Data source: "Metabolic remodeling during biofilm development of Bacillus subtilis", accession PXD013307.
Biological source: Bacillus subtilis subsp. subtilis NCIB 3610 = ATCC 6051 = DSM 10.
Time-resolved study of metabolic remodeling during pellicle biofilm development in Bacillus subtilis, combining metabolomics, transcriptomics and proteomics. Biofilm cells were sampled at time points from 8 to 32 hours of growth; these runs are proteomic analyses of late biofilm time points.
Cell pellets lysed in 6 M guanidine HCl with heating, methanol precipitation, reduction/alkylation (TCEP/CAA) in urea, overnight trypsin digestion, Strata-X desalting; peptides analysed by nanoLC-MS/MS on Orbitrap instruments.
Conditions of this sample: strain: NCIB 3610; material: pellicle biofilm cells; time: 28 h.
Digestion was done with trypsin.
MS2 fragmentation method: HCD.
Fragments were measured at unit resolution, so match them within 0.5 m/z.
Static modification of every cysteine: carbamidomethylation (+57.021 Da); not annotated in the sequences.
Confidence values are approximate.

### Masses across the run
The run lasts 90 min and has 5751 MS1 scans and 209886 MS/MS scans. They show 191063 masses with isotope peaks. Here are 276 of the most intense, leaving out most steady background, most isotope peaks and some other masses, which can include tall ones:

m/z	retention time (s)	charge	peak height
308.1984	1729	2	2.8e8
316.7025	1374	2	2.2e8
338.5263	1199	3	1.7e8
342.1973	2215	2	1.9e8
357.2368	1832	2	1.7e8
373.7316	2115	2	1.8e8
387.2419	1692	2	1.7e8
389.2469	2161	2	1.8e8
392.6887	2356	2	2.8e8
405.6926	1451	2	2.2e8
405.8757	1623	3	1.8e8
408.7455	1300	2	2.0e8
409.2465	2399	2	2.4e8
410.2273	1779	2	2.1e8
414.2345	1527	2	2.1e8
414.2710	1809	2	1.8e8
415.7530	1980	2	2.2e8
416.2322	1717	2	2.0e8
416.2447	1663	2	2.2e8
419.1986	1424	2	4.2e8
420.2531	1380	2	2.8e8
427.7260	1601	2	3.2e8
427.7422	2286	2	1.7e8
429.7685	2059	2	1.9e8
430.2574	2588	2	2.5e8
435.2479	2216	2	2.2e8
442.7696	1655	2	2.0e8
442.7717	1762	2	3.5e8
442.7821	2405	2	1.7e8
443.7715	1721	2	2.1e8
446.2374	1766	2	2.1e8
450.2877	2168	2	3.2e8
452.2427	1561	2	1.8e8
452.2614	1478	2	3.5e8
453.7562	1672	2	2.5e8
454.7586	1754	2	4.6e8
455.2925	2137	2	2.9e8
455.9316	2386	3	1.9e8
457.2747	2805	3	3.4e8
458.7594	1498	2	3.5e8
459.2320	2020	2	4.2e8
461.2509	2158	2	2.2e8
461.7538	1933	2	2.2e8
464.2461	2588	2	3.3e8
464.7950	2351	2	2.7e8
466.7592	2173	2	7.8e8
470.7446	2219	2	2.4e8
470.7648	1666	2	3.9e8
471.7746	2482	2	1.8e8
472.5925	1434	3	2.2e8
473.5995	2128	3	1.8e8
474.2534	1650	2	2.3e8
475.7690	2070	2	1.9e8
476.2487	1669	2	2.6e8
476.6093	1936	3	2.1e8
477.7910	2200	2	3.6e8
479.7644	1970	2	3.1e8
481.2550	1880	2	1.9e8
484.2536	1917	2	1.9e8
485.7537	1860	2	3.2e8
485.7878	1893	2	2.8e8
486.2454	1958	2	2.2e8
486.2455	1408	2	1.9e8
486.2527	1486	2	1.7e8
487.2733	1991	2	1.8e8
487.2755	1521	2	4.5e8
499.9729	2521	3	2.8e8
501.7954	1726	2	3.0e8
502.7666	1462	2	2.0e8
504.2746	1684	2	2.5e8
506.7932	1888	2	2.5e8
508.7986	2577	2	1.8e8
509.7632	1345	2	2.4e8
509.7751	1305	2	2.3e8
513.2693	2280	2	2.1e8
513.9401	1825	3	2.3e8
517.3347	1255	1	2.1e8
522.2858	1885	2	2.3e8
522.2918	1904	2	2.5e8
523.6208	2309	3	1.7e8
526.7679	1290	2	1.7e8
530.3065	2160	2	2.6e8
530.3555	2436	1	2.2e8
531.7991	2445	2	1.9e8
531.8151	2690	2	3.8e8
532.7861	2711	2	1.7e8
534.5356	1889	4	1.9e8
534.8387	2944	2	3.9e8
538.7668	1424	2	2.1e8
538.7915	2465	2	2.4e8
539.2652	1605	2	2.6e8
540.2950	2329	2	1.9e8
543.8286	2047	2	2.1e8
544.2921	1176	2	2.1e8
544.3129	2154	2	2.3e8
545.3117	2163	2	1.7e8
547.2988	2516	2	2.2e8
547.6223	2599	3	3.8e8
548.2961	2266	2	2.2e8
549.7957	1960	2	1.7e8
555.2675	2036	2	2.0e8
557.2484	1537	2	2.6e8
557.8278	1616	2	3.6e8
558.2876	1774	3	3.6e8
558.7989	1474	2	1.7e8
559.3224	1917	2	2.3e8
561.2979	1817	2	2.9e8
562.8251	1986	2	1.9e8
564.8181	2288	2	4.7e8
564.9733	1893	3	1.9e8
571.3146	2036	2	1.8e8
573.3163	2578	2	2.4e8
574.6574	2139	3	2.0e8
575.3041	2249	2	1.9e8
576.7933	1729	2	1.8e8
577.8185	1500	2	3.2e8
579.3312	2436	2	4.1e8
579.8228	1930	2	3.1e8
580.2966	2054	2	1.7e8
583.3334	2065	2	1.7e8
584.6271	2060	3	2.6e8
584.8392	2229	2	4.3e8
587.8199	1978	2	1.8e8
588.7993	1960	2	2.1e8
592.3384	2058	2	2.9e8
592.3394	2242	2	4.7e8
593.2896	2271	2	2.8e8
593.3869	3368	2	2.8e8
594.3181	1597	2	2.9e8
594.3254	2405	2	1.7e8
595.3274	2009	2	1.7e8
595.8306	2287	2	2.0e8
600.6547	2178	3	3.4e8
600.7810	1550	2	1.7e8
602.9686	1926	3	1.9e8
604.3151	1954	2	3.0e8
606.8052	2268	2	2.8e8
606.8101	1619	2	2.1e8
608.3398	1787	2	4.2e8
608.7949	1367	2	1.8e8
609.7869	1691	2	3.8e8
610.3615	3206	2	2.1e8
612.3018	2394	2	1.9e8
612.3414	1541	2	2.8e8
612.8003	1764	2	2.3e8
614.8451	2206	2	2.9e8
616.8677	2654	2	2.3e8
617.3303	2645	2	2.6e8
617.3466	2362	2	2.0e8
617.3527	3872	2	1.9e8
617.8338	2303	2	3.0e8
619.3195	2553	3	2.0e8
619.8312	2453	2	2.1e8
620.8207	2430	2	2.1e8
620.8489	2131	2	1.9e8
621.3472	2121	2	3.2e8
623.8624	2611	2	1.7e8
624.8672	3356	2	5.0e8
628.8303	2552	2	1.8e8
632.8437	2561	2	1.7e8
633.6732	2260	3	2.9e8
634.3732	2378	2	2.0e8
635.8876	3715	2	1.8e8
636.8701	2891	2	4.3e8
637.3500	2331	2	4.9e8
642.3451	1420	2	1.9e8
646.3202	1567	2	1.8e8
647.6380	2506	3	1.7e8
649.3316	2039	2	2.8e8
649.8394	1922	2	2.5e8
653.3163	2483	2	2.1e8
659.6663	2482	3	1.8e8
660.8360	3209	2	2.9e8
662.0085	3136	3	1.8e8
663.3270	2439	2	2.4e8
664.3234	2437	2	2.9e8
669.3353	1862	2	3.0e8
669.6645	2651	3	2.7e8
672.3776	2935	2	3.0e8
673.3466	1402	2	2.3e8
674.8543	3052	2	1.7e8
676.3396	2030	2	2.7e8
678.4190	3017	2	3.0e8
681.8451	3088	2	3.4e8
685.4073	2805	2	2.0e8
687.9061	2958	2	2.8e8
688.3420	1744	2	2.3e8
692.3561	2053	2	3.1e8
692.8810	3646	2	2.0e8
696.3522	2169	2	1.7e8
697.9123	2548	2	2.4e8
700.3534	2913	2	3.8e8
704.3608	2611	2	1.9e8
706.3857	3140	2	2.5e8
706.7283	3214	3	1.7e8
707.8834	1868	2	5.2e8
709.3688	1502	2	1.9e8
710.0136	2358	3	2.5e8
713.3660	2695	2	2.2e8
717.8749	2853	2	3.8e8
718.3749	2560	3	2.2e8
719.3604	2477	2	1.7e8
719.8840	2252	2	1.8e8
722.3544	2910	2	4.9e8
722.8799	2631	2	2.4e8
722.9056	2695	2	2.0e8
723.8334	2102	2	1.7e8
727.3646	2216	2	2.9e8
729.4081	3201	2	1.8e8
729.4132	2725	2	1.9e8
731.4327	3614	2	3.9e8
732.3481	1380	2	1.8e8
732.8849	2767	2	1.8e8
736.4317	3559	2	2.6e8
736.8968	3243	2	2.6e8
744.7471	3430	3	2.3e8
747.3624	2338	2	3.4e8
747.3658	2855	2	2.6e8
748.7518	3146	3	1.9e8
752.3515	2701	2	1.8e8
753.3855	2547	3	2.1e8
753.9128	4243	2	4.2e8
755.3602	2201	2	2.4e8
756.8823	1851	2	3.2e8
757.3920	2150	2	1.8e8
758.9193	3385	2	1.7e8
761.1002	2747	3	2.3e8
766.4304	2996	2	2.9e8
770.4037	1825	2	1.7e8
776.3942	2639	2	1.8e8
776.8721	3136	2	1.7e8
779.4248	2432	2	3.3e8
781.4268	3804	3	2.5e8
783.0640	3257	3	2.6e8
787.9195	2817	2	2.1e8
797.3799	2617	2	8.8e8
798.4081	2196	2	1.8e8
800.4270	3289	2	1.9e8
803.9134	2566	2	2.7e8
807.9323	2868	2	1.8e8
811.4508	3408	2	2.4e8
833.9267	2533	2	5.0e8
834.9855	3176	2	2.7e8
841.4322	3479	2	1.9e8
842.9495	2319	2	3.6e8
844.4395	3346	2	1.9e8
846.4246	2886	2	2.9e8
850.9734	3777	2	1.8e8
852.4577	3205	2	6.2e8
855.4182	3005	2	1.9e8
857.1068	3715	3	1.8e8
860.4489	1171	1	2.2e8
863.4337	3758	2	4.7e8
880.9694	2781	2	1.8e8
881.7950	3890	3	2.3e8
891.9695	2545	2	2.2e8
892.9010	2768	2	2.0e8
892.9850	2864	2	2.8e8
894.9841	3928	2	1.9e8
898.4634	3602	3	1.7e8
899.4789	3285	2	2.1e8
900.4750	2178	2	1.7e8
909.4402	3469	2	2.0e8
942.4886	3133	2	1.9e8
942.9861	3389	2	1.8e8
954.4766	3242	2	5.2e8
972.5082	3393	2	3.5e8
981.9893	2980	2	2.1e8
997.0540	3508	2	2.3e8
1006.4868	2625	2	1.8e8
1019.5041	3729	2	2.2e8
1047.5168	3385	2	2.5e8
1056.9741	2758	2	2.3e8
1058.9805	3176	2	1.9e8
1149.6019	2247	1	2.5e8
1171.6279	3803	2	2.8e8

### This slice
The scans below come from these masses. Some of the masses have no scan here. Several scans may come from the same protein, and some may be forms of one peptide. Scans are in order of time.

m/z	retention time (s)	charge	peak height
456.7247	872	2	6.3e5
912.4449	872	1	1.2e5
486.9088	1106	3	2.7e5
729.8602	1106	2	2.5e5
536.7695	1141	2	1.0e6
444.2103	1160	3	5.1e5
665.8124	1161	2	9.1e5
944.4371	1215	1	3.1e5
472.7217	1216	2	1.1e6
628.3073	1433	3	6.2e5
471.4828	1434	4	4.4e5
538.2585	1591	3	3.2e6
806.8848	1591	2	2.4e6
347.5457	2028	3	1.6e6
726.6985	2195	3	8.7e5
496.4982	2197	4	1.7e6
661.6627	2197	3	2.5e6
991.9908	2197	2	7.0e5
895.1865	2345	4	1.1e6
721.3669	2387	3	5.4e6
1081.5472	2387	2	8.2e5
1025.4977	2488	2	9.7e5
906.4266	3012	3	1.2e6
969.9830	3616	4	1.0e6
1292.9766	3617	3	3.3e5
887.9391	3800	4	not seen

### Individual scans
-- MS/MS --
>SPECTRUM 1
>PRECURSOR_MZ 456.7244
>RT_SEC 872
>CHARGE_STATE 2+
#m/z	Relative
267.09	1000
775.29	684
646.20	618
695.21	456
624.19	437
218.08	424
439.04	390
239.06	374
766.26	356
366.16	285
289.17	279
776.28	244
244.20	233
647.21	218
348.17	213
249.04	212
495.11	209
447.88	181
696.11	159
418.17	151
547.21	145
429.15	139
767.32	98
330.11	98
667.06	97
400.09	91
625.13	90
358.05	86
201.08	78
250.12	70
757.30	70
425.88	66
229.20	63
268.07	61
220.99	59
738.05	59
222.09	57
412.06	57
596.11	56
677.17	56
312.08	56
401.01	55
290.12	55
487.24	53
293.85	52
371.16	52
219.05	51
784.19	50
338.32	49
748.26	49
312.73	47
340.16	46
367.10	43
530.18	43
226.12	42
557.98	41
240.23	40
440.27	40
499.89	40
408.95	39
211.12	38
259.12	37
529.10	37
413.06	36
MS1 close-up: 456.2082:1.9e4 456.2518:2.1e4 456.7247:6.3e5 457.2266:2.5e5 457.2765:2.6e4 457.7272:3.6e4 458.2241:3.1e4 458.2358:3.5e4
Assignments: 218.08: y2; 239.06: a2; 249.04: b2-H2O; 267.09: b2; 289.17: y3; 348.17: b3-H2O or b6++; 366.16: b3; 367.10: b3 13C; 400.09: y4-H2O; 418.17: y4; 447.88: parent-H2O++; 495.11: b4; 529.10: y5-H2O; 530.18: y5-NH3; 547.21: y5; 624.19: b5; 625.13: b5 13C; 646.20: y6; 647.21: y6 13C; 677.17: b6-H2O; 695.21: b6; 696.11: b6 13C; 748.26: b7-H2O; 757.30: y7-H2O; 766.26: b7; 767.32: b7 13C; 775.29: y7; 776.28: y7 13C
Plausible peptides: {"HEVEEAAK": "very high, 99%"}

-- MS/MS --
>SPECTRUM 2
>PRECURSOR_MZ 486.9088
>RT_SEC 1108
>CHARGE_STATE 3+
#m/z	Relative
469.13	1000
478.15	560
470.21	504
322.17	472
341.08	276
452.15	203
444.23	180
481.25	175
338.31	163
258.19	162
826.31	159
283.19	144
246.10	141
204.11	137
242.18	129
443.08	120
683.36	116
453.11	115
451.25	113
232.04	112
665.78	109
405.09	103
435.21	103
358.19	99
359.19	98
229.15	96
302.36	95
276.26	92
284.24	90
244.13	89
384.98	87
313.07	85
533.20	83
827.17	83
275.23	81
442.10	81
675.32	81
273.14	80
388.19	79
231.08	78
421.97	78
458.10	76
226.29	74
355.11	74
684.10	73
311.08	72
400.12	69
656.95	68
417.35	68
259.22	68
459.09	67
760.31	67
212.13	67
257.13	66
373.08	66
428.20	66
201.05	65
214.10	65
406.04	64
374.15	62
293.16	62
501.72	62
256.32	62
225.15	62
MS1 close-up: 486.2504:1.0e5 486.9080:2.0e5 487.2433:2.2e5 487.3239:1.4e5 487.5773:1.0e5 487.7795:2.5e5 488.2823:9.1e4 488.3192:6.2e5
Assignments: 276.26: y2 or b2; 338.31: y6++; 341.08: y9+++; 388.19: y3-NH3; 405.09: y3; 428.20: b7++; 481.25: parent-H2O+++; 533.20: y4; 665.78: y11++; 675.32: y6
Plausible peptides: {"KFYETDAAKEEK": "high, 90%"}

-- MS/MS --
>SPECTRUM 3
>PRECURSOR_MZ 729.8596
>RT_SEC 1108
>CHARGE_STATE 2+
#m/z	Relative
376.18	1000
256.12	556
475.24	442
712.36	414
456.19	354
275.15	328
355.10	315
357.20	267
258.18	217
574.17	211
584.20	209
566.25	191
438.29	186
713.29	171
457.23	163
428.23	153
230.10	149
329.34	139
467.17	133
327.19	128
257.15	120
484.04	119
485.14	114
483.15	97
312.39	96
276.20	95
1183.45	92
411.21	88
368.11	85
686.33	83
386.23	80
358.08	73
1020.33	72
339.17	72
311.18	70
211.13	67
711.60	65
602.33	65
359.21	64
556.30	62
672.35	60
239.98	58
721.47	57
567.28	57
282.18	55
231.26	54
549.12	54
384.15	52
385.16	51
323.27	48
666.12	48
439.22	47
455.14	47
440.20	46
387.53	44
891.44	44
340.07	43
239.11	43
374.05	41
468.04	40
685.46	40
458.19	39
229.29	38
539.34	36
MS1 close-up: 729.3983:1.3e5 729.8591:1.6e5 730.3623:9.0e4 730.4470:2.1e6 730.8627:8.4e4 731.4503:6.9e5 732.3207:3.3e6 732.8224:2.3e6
Assignments: 258.18: b2-H2O or y2-H2O; 276.20: y2 or b2; 329.34: y6-H2O++; 411.21: a3; 428.23: b7++; 891.44: y8; 1183.45: y10 or b10
Plausible peptides: {"KFYETDAAKEEK": "high, 90%"}

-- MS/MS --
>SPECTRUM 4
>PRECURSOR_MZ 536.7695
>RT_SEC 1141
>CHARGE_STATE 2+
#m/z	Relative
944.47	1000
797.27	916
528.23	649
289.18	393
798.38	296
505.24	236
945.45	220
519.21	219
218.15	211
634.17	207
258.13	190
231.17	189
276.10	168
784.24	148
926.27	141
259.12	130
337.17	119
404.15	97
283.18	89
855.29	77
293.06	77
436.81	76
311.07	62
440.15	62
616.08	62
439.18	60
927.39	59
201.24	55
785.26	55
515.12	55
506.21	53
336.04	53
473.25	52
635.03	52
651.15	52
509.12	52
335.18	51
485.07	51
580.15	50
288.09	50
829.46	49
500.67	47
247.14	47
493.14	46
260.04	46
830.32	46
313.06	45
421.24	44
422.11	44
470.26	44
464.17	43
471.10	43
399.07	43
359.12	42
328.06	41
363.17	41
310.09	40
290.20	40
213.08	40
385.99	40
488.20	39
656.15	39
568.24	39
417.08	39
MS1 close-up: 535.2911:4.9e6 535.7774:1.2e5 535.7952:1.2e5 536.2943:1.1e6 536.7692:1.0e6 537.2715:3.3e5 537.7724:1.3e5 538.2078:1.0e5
Assignments: 218.15: y2; 258.13: b2-H2O; 276.10: b2; 289.18: y3; 404.15: y4; 421.24: b3-H2O; 439.18: b3; 488.20: y5-NH3; 505.24: y5; 506.21: y5 13C; 568.24: b4; 634.17: y6; 635.03: y6 13C; 784.24: b6; 785.26: b6 13C; 797.27: y7; 798.38: y7 13C; 855.29: b7; 926.27: b8; 944.47: y8; 945.45: y8 13C
Plausible peptides: {"KFYETDAAK": "very high, 99%"}

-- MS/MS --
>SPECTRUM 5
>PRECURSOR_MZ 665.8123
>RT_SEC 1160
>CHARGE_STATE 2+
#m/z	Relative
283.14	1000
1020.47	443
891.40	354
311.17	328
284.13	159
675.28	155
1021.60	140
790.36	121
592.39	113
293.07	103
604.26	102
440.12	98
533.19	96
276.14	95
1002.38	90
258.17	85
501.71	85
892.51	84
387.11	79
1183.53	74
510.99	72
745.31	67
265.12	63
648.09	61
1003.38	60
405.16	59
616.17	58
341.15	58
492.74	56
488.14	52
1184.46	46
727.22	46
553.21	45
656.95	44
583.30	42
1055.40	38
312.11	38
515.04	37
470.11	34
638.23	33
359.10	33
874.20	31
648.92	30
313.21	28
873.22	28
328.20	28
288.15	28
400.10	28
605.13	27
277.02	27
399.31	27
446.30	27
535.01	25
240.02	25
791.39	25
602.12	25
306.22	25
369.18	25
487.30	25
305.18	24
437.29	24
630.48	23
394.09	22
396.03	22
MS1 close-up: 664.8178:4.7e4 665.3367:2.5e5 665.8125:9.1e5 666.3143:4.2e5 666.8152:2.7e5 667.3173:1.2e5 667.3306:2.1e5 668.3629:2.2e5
Against scan 2, this peptide measures about 128.09 Da lighter. The peaks in common include scan 2's y3, y4 and y6.
Assignments: 258.17: y2-H2O; 276.14: y2; 283.14: a2; 293.07: b2-H2O; 311.17: b2; 405.16: y3; 440.12: b3; 446.30: y8++; 501.71: y9-H2O++; 533.19: y4; 592.39: y10++; 604.26: y5; 605.13: y5 13C; 638.23: b5-H2O; 675.28: y6; 727.22: b6; 790.36: y7; 791.39: y7 13C; 891.40: y8; 892.51: y8 13C; 1002.38: y9-H2O; 1020.47: y9; 1021.60: y9 13C; 1055.40: b9; 1183.53: y10; 1184.46: b10
Plausible peptides: {"FYETDAAKEEK": "very high, 99%"}

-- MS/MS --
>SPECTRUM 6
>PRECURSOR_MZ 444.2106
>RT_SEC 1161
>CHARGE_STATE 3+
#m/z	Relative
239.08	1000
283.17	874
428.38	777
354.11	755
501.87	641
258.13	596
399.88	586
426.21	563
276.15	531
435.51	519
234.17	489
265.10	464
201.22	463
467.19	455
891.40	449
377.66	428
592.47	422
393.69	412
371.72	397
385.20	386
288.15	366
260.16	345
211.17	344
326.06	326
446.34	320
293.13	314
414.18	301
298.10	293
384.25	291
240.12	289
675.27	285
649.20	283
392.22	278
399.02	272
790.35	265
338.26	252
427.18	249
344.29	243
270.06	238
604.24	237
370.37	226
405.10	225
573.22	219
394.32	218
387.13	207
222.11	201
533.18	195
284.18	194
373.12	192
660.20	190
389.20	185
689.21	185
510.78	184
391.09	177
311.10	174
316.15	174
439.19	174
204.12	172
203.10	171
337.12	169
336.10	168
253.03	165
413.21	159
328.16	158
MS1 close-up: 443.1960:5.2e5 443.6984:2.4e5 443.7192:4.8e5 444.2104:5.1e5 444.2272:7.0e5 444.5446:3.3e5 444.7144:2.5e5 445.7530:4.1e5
The same neutral mass as scan 5, at another charge and at about the same time. The peaks in common include that scan's y3, y4, y5, y6, y7, y8, y8++ and y10++.
Assignments: 203.10: y3++; 276.15: y2; 283.17: a2; 298.10: y8+++; 311.10: b2; 338.26: y6++; 399.88: b7++; 405.10: y3; 446.34: y8++; 510.78: y9++; 533.18: y4; 592.47: y10++; 604.24: y5; 675.27: y6; 790.35: y7; 891.40: y8
Plausible peptides: {"FYETDAAKEEK": "very high, 99%"}

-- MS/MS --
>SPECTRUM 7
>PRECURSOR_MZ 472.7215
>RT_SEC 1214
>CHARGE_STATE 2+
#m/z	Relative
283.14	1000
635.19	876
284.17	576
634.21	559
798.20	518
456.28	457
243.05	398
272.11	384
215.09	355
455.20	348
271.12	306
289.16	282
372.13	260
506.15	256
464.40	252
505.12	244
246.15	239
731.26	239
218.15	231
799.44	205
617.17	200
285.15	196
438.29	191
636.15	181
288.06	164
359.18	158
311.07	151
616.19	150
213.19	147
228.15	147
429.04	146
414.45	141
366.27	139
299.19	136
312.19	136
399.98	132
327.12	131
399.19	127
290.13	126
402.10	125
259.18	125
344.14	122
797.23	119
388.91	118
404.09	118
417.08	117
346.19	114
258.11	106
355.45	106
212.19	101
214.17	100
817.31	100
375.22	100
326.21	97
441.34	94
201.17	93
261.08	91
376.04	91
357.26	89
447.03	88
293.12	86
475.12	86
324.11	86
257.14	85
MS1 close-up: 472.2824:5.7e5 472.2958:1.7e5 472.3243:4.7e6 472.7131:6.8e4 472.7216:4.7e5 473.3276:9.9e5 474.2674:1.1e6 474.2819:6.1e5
Relative to scan 4, the neutral mass is about 128.10 Da lighter. The peaks in common include scan 4's y2, y3, y4, y5, y6 and y7. Moved by the same mass: scan 4's b3 to 311.07 (b2 here), b8 to 798.20 (b7 here).
Assignments: 218.15: y2; 271.12: y3-H2O; 272.11: y3-NH3; 283.14: a2; 289.16: y3; 293.12: b2-H2O; 311.07: b2; 404.09: y4; 505.12: y5; 616.19: y6-H2O; 617.17: y6-NH3; 634.21: y6; 797.23: y7; 798.20: b7
Plausible peptides: {"FYETDAAK": "very high, 99%"}

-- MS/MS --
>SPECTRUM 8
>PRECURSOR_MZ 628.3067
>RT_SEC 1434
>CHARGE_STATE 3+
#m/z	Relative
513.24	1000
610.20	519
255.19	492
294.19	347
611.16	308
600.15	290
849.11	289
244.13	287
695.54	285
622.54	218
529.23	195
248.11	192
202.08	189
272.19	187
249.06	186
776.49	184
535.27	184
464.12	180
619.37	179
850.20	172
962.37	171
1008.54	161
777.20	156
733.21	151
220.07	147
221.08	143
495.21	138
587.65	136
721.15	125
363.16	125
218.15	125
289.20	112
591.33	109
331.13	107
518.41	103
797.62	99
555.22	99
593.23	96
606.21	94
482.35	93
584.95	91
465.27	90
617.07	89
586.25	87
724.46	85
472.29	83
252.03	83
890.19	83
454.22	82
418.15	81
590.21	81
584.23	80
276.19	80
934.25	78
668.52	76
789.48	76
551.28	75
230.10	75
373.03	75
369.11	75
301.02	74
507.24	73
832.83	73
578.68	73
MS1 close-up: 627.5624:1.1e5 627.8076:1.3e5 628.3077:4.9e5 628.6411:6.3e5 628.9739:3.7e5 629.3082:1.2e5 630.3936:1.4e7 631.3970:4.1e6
Against scan 1, this peptide measures about 970.46 Da heavier. Shared peaks include that scan's y2, y3 and y4.
Assignments: 202.08: b2; 218.15: y2; 272.19: y3-NH3; 289.20: y3; 331.13: b3; 418.15: y4; 464.12: y12+++; 529.23: y5-H2O; 535.27: y9++; 591.33: y10++; 610.20: b10-H2O++; 619.37: b10++; 622.54: parent-H2O+++; 695.54: y12++; 724.46: b12-H2O++; 733.21: b12++; 777.20: y13++
Plausible peptides: {"NSEYHALRHEVEEAAK": "very high, 99%"}

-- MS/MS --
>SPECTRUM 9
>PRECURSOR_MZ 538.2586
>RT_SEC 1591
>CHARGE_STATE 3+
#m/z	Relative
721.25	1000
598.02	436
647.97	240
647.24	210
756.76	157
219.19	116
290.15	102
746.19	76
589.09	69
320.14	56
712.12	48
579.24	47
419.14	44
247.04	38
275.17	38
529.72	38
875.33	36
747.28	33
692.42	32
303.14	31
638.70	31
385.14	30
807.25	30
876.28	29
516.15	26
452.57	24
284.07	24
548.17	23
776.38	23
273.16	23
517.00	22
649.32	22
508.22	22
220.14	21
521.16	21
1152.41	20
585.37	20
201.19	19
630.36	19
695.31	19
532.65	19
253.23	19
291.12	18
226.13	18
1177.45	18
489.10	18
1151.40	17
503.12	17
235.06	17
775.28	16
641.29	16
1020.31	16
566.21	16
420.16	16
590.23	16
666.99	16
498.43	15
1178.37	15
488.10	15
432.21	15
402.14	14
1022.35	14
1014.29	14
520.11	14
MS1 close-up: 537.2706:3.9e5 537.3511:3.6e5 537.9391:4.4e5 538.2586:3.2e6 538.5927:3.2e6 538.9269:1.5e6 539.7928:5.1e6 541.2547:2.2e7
Assignments: 273.16: y2-NH3; 290.15: y2; 320.14: b3; 516.15: y8++; 548.17: y4; 598.02: y9++ or b10++; 647.24: y10++; 649.32: y5; 721.25: y11++; 746.19: y6; 756.76: y12++; 875.33: y7
Plausible peptides: {"TAFVYREPTEEDR": "very high, 99%"}

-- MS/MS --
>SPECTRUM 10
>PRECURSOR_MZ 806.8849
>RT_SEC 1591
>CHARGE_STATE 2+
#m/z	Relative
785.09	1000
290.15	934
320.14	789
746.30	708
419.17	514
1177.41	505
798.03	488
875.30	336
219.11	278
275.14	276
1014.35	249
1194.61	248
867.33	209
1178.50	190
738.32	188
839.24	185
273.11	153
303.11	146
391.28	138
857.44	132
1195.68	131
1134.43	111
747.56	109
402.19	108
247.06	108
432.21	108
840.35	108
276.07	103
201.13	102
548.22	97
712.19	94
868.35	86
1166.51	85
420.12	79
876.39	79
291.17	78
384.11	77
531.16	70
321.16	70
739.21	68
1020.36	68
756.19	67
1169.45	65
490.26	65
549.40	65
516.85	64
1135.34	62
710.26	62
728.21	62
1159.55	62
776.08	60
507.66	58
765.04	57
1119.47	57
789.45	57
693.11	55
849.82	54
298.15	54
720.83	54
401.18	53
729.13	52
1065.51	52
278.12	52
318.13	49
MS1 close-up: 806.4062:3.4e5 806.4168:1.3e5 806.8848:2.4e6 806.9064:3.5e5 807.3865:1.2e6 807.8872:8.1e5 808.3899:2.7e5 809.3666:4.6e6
The same neutral mass as scan 9, at another charge and at about the same time. Shared peaks include that scan's b3, y2, y4, y6, y7 and y11++.
Assignments: 273.11: y2-NH3; 290.15: y2; 303.11: b3-NH3; 320.14: b3; 391.28: a4; 402.19: y3-NH3 or b4-NH3; 419.17: y3 or b4; 531.16: y4-NH3; 548.22: y4; 720.83: y11++; 728.21: y6-H2O; 738.32: b6; 739.21: b6 13C; 746.30: y6; 747.56: y12-H2O++; 798.03: parent-H2O++; 867.33: b7; 868.35: b7 13C; 875.30: y7; 876.39: y7 13C; 1014.35: y8-NH3; 1065.51: b9; 1166.51: a10; 1194.61: b10 or y9
Plausible peptides: {"TAFVYREPTEEDR": "very high, 99%"}

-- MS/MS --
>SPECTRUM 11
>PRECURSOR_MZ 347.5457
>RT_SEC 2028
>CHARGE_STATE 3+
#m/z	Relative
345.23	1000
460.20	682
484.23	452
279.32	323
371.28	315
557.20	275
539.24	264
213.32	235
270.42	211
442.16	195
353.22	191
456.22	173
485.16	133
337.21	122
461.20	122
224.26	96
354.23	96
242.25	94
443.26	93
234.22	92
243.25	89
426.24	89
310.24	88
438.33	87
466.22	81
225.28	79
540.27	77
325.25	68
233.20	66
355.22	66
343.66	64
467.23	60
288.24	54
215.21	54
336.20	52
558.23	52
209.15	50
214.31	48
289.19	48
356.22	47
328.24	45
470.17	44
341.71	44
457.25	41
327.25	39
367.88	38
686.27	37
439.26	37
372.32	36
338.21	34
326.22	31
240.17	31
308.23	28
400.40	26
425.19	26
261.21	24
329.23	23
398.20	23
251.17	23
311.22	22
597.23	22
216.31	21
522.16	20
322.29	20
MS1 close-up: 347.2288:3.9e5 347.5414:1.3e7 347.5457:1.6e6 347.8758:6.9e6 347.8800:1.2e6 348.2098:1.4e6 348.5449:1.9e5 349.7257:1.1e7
Assignments: 242.25: b2; 270.42: y5++; 327.25: a3; 337.21: b3-H2O; 426.24: y4; 539.24: y5; 540.27: y5 13C
Plausible peptides: {"QILFIHAAK": "very high, 98%"}

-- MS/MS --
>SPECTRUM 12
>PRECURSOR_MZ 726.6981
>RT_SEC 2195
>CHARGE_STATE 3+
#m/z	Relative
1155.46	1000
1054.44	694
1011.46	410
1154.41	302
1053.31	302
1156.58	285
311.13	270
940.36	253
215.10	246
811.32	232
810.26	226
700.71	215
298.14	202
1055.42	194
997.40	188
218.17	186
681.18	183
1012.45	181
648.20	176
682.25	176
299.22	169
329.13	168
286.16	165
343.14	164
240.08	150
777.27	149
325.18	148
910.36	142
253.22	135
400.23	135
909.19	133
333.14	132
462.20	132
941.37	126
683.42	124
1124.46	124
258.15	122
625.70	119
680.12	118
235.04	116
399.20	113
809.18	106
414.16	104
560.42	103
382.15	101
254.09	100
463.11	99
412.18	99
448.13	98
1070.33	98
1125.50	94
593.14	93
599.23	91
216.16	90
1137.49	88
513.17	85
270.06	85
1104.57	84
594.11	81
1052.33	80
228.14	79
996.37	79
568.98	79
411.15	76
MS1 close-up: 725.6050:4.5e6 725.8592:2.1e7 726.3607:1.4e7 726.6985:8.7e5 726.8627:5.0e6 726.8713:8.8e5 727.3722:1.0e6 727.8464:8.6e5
Assignments: 228.14: y4-H2O++; 235.04: b2; 258.15: y2-NH3; 560.42: y5; 648.20: b6; 700.71: y13++; 1104.57: y10
Plausible peptides: {"SM[Oxidation]ENVAMPVVDSENVSVVKK": "low, 60%", "SMENVAM[Oxidation]PVVDSENVSVVKK": "very low, 30%"}
Too few site-determining ions to place the modification firmly.

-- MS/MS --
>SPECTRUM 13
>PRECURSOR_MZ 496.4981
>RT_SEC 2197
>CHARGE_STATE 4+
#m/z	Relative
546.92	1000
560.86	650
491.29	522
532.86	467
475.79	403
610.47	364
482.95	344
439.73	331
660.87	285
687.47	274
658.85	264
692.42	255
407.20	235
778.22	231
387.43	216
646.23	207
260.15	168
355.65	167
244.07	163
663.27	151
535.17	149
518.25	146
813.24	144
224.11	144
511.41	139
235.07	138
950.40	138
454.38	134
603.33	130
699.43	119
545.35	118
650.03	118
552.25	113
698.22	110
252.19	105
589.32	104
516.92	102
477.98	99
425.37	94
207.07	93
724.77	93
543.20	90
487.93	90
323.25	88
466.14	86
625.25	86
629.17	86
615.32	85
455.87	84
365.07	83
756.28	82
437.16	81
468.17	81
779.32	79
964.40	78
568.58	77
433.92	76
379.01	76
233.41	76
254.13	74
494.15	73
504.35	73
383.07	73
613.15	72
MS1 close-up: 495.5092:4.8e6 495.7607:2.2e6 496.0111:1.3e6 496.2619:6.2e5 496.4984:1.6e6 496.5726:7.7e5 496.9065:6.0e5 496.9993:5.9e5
Assignments: 244.07: b3; 260.15: y2; 407.20: y3; 454.38: b8++; 466.14: a5; 482.95: b9++; 494.15: b5; 518.25: y4-NH3; 535.17: y4; 546.92: b10++; 603.33: y10++ or b11++; 646.23: y5-NH3; 660.87: b12++; 663.27: y5; 724.77: b13++; 778.22: b7 or y6; 964.40: b9
Plausible peptides: {"AGDLHFHEGQIDQQFLK": "very high, 99%"}

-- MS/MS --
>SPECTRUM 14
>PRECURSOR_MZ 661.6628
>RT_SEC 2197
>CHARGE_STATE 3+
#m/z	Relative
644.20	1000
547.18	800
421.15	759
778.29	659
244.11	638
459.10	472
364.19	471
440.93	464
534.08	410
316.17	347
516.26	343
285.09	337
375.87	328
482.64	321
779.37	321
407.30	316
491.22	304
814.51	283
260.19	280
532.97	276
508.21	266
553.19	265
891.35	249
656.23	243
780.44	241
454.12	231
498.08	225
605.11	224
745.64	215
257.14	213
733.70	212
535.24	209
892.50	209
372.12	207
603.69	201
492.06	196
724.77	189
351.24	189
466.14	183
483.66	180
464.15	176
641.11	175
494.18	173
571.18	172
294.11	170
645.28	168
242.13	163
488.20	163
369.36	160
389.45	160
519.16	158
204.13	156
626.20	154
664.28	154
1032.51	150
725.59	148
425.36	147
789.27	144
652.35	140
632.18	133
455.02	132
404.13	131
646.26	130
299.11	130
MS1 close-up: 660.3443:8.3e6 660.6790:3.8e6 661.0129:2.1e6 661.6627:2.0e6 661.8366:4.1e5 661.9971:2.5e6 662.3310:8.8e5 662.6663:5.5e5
The same neutral mass as scan 13, in a different charge state and at about the same time. Shared peaks include that scan's b3, b5, b8++, b9++, b10++, b13++, y2 and y3.
Assignments: 204.13: y3++; 242.13: y2-H2O; 244.11: b3; 260.19: y2; 407.30: y3; 440.93: b12+++; 454.12: b8++; 482.64: b9++; 494.18: b5; 547.18: b10++; 603.69: y10++ or b11++; 641.11: b6; 724.77: b13++; 745.64: y12++; 778.29: y6 or b7; 891.35: y7
Plausible peptides: {"AGDLHFHEGQIDQQFLK": "very high, 99%"}

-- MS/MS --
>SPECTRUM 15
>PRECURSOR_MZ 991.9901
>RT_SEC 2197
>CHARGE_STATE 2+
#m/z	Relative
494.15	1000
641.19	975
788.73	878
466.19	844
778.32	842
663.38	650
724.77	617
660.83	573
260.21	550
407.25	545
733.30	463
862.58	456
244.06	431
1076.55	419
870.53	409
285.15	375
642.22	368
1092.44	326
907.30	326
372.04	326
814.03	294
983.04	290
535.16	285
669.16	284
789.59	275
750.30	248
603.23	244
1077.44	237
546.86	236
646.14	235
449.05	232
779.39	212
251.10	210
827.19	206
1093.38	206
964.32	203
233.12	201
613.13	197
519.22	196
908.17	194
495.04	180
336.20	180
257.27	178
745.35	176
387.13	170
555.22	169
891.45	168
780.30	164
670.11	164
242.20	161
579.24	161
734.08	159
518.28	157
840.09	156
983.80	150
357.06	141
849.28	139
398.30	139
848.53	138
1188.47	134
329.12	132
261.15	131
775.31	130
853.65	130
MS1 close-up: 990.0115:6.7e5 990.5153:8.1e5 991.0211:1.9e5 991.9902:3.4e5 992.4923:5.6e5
The same neutral mass as scan 14, at another charge and at about the same time. The peaks in common include that scan's b5, b6, b10++, b13++, y2, y3, y7 and y12++.
Assignments: 242.20: y2-H2O; 244.06: b3; 260.21: y2; 329.12: a4; 357.06: b4; 407.25: y3; 466.19: a5; 494.15: b5; 495.04: b5 13C; 518.28: y4-NH3; 535.16: y4; 546.86: b10++; 603.23: y10++ or b11++; 641.19: b6; 642.22: b6 13C; 660.83: b12++; 663.38: y5; 724.77: b13++; 745.35: y12++; 750.30: a7; 778.32: y6 or b7; 814.03: y13++; 862.58: b15++; 870.53: y14++; 891.45: y7; 907.30: b8; 908.17: b8 13C; 964.32: b9; 983.04: parent-H2O++; 1076.55: y9; 1077.44: y9 13C; 1092.44: b10; 1093.38: b10 13C; 1188.47: b11-NH3
Plausible peptides: {"AGDLHFHEGQIDQQFLK": "very high, 99%"}

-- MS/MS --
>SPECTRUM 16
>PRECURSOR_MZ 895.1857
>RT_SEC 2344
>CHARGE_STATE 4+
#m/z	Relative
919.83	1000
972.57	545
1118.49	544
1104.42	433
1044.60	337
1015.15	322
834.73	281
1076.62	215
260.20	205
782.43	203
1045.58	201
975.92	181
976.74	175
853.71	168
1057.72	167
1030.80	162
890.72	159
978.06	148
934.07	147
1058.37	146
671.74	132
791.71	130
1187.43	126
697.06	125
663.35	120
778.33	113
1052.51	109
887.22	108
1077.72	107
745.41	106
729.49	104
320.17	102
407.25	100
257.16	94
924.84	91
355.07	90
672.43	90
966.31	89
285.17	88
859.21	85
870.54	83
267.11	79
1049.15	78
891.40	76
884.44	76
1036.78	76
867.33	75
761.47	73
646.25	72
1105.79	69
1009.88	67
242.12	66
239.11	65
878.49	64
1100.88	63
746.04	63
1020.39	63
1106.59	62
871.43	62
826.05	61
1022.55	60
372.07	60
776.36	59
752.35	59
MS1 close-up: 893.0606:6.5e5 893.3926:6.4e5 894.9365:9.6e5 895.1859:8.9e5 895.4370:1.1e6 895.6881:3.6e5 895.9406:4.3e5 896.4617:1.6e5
Assignments: 242.12: y2-H2O; 260.20: y2; 320.17: b3; 407.25: y3; 663.35: y5; 697.06: b18+++; 745.41: y12++; 752.35: y19+++; 761.47: y6-NH3; 778.33: y6; 791.71: b20+++; 834.73: b21+++; 853.71: b22+++ or b15-NH3++; 867.33: b7; 870.54: y14++; 890.72: parent-H2O++++; 891.40: y7; 919.83: b16++; 934.07: b24+++; 972.57: b25+++; 975.92: b17++; 1015.15: b26+++; 1044.60: b18++; 1057.72: b27+++; 1076.62: y9; 1077.72: y9 13C; 1118.49: b19++
Plausible peptides: {"TAFVYREPTEEDRAGDLHFHEGQIDQQFLK at M+1": "very high, 99%"}

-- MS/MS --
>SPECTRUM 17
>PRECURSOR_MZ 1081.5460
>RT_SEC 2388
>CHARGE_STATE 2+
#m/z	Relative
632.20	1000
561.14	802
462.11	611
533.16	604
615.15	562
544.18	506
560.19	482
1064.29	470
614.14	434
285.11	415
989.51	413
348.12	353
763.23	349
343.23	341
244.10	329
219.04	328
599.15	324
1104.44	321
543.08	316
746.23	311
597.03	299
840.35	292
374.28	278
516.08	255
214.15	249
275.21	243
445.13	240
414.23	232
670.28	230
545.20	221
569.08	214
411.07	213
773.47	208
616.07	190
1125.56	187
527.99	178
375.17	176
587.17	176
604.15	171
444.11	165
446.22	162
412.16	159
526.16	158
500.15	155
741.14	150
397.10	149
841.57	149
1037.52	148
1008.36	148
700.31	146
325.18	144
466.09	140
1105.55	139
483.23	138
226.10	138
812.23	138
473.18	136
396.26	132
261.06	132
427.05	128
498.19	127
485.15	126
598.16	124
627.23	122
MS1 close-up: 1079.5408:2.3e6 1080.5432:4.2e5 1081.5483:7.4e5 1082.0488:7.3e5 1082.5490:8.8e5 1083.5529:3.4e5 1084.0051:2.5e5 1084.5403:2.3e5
Assignments: 219.04: b2; 275.21: y2; 348.12: b3; 374.28: y3; 444.11: b4-H2O; 445.13: b4-NH3; 462.11: b4; 473.18: y4; 533.16: a5; 543.08: b5-H2O; 544.18: b5-NH3; 545.20: b5-NH3 13C; 560.19: y5; 561.14: b5; 604.15: a6; 614.14: b6-H2O; 615.15: b6-NH3; 616.07: b6-NH3 13C; 632.20: b6; 700.31: y13++; 746.23: b7-NH3; 763.23: b7; 773.47: y7; 989.51: y9; 1104.44: y10; 1105.55: y10 13C
Plausible peptides: {"SMENVAMPVVDSENVSVVKK": "very high, 99%"}

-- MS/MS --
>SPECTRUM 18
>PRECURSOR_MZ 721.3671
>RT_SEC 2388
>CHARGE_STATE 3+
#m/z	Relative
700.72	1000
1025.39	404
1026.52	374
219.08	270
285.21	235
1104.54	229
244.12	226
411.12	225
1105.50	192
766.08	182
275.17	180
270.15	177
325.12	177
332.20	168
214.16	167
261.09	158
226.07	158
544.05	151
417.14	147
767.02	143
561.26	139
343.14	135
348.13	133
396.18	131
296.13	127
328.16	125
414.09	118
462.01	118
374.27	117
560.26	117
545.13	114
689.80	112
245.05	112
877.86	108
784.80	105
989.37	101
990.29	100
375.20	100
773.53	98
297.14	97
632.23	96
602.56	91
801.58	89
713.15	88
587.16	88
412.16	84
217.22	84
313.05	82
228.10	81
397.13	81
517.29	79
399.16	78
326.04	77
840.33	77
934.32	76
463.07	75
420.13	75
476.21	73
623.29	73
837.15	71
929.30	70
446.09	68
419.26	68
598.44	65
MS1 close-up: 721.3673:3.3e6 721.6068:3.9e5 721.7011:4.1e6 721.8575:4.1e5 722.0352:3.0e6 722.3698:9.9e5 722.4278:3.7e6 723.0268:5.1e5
The same neutral mass as scan 17, at another charge and at about the same time. Shared peaks include that scan's b5, b6, y2, y3, y5, y7, y10 and y13++.
Assignments: 219.08: b2; 275.17: y2; 348.13: b3; 374.27: y3; 560.26: y5; 561.26: b5; 602.56: y11++; 632.23: b6; 700.72: y13++; 766.08: y14++; 773.53: y7; 801.58: y15++; 1104.54: y10; 1105.50: y10 13C
Plausible peptides: {"SMENVAMPVVDSENVSVVKK": "very high, 99%"}

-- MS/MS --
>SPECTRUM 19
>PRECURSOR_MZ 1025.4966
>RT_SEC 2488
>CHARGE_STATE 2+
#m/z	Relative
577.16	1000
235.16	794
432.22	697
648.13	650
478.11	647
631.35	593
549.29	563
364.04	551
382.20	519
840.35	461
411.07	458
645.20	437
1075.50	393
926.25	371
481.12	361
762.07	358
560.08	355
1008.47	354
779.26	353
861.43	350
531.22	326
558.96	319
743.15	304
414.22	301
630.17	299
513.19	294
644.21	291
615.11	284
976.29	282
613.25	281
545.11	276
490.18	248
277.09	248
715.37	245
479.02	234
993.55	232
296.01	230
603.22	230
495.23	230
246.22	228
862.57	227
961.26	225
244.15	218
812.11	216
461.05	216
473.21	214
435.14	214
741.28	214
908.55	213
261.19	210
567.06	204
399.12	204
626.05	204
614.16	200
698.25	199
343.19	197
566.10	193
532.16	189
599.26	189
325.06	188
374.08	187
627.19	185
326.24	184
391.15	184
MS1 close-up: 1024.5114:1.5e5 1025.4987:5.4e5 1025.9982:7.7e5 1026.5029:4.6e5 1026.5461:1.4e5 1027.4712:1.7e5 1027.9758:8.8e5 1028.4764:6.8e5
Assignments: 235.16: b2; 246.22: y2; 364.04: b3; 432.22: y4; 461.05: b4-NH3; 478.11: b4; 479.02: b4 13C; 531.22: y5; 577.16: b5; 630.17: b6-H2O; 645.20: y6; 648.13: b6; 779.26: b7; 861.43: y8; 862.57: y8 13C; 908.55: y17++; 1075.50: y10
Plausible peptides: {"SM[Oxidation]ENVAMPVVDSENVSVVK": "very high, 99%"}

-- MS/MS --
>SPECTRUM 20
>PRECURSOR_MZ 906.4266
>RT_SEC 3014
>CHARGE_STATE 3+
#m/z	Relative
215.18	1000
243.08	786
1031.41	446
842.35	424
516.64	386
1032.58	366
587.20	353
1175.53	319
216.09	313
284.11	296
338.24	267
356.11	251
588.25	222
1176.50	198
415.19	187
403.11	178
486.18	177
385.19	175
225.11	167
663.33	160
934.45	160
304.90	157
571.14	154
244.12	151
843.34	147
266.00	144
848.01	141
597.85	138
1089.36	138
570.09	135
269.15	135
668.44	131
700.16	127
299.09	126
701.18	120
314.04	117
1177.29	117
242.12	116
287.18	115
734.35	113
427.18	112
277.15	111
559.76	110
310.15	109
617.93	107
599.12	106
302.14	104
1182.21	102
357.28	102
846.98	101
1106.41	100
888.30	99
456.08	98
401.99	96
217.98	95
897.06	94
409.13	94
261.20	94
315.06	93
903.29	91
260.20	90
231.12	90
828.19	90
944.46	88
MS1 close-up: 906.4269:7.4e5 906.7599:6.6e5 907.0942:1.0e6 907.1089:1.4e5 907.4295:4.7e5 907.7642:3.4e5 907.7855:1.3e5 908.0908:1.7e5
Assignments: 215.18: a2; 225.11: b2-H2O; 243.08: b2; 284.11: y2; 356.11: b3; 415.19: y3; 427.18: b4; 486.18: y4; 559.76: y10++; 587.20: y5; 668.44: y12++; 934.45: y8; 1031.41: y9; 1032.58: y9 13C; 1089.36: y19++ or b10-NH3; 1106.41: b10; 1175.53: y11; 1176.50: y11 13C
Plausible peptides: {"ELIANTDADYYICGSPSFITAMHK": "very high, 99%"}

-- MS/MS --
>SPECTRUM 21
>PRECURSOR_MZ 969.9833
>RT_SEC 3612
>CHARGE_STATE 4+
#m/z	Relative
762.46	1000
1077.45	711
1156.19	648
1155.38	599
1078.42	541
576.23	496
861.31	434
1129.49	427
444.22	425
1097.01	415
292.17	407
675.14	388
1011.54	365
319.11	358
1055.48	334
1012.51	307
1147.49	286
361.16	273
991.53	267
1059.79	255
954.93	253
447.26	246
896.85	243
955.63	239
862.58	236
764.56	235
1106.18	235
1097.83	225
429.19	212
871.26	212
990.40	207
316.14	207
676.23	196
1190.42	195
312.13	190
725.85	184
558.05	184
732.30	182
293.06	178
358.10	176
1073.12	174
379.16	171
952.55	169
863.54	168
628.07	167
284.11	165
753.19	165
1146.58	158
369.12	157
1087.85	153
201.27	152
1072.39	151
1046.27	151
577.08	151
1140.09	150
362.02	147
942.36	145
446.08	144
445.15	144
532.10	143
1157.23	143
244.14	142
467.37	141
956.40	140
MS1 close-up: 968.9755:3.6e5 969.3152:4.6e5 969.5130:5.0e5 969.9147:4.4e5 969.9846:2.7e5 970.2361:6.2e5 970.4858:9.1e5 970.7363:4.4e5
Assignments: 244.14: y2-H2O; 312.13: b3-NH3; 319.11: y3; 429.19: y4-H2O; 444.22: b4; 445.15: b4 13C; 447.26: y4; 576.23: y5; 577.08: y5 13C; 675.14: y6; 676.23: y6 13C; 753.19: b7; 762.46: y7; 861.31: y8; 954.93: b18++; 990.40: y9; 1011.54: b19++; 1055.48: b20++ or b10-NH3; 1072.39: b10; 1077.45: y10; 1078.42: y10 13C; 1155.38: b22++; 1190.42: y11
Plausible peptides: {"AEKDPVLGYVVEVEHADGLSTVYQSLSEVSVEQGDK": "very high, 99%"}

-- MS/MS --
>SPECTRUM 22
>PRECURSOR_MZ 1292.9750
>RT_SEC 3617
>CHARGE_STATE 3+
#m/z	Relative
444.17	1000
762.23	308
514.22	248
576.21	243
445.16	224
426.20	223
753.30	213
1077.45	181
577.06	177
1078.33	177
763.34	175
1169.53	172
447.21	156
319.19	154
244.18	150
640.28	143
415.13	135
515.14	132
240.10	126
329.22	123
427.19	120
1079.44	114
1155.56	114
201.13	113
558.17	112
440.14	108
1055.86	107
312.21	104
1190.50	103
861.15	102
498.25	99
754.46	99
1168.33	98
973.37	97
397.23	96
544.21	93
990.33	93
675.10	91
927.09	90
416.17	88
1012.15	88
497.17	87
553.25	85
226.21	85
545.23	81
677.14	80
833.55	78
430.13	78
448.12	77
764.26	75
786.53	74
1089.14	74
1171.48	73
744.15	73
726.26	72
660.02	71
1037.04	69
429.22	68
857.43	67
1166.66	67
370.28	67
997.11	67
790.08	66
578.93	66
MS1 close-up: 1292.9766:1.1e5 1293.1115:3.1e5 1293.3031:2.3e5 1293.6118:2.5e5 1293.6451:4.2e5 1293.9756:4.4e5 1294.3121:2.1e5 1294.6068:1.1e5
The same neutral mass as scan 21, in a different charge state and at about the same time. Recurring here: scan 21's b22++, y3, y4, y5, y7, y9, y10 and y11.
Assignments: 201.13: b2; 319.19: y3; 329.22: b3; 426.20: b4-H2O; 429.22: y4-H2O; 430.13: y4-NH3; 444.17: b4; 445.16: b4 13C; 447.21: y4; 558.17: y5-H2O; 576.21: y5; 640.28: b6; 753.30: b7; 754.46: b7 13C; 762.23: y7; 763.34: y7 13C; 833.55: b15++; 973.37: b9 or y9-NH3; 990.33: y9; 1077.45: y10; 1155.56: b22++; 1171.48: b11; 1190.50: y11
Plausible peptides: {"AEKDPVLGYVVEVEHADGLSTVYQSLSEVSVEQGDK": "very high, 99%"}

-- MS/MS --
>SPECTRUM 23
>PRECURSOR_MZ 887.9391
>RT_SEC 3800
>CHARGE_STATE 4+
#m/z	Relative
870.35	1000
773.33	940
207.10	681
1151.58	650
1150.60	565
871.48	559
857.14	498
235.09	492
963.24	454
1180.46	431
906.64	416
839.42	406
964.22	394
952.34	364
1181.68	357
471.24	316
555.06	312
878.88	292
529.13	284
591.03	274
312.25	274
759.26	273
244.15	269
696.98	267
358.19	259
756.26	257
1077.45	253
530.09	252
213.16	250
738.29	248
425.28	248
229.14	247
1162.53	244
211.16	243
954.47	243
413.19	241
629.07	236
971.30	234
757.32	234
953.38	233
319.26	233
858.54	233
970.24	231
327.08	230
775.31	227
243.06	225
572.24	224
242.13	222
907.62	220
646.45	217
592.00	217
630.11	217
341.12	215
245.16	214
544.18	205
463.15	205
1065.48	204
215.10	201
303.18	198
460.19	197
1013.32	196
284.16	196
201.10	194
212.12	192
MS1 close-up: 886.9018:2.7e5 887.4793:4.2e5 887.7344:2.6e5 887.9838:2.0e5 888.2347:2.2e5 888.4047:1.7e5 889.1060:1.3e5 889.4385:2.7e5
Relative to scan 22, the neutral mass is about 328.18 Da lighter. Recurring here: that scan's y3 and y10. Moved by the same mass: scan 22's b6 to 312.25 (b3 here), b7 to 425.28 (b4 here).
Assignments: 213.16: b2; 244.15: y2-H2O; 284.16: a3; 312.25: b3; 319.26: y3; 425.28: b4; 954.47: b9-H2O; 1077.45: y10; 1180.46: b22++
Plausible peptides: {"DPVLGYVVEVEHADGLSTVYQSLSEVSVEQGDK": "low, 60%"}

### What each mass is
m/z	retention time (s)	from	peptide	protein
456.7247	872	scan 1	HEVEEAAK	hmp
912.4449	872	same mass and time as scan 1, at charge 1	HEVEEAAK	hmp
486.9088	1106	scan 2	KFYETDAAKEEK	spoIIQ
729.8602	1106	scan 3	KFYETDAAKEEK	spoIIQ
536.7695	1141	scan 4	KFYETDAAK	spoIIQ
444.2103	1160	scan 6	FYETDAAKEEK	spoIIQ
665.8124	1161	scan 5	FYETDAAKEEK	spoIIQ
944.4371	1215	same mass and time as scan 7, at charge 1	FYETDAAK	spoIIQ
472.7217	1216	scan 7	FYETDAAK	spoIIQ
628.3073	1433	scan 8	NSEYHALRHEVEEAAK	hmp
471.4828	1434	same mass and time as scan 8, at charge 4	NSEYHALRHEVEEAAK	hmp
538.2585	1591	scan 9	TAFVYREPTEEDR	hmp
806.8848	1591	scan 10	TAFVYREPTEEDR	hmp
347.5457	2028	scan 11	QILFIHAAK	hmp
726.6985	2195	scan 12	SM[Oxidation]ENVAMPVVDSENVSVVKK (site uncertain)	spoIIQ
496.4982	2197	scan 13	AGDLHFHEGQIDQQFLK	hmp
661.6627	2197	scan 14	AGDLHFHEGQIDQQFLK	hmp
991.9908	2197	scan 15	AGDLHFHEGQIDQQFLK	hmp
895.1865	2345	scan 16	TAFVYREPTEEDRAGDLHFHEGQIDQQFLK at M+1	hmp
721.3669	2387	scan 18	SMENVAMPVVDSENVSVVKK	spoIIQ
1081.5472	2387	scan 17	SMENVAMPVVDSENVSVVKK	spoIIQ
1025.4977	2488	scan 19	SM[Oxidation]ENVAMPVVDSENVSVVK	spoIIQ
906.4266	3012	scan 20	ELIANTDADYYICGSPSFITAMHK	hmp
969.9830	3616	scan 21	AEKDPVLGYVVEVEHADGLSTVYQSLSEVSVEQGDK	spoIIQ
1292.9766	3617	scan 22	AEKDPVLGYVVEVEHADGLSTVYQSLSEVSVEQGDK	spoIIQ
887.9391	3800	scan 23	DPVLGYVVEVEHADGLSTVYQSLSEVSVEQGDK (uncertain)	spoIIQ, if the peptide is right

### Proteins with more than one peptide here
- Scans 1, 8, 9, 10, 11, 13, 14, 15, 16 and 20: 7 peptides of Flavohemoprotein (hmp, P49852). These scans cover residues 289-313 and 319-372 of its 399 residues.
- Scans 2, 3, 4, 5, 6, 7, 12, 17, 18, 19, 21 and 22: 7 peptides of Stage II sporulation protein Q (spoIIQ, P71044). These scans cover residues 75-105 and 145-180 of its 283 residues. Scan 23 may belong here too.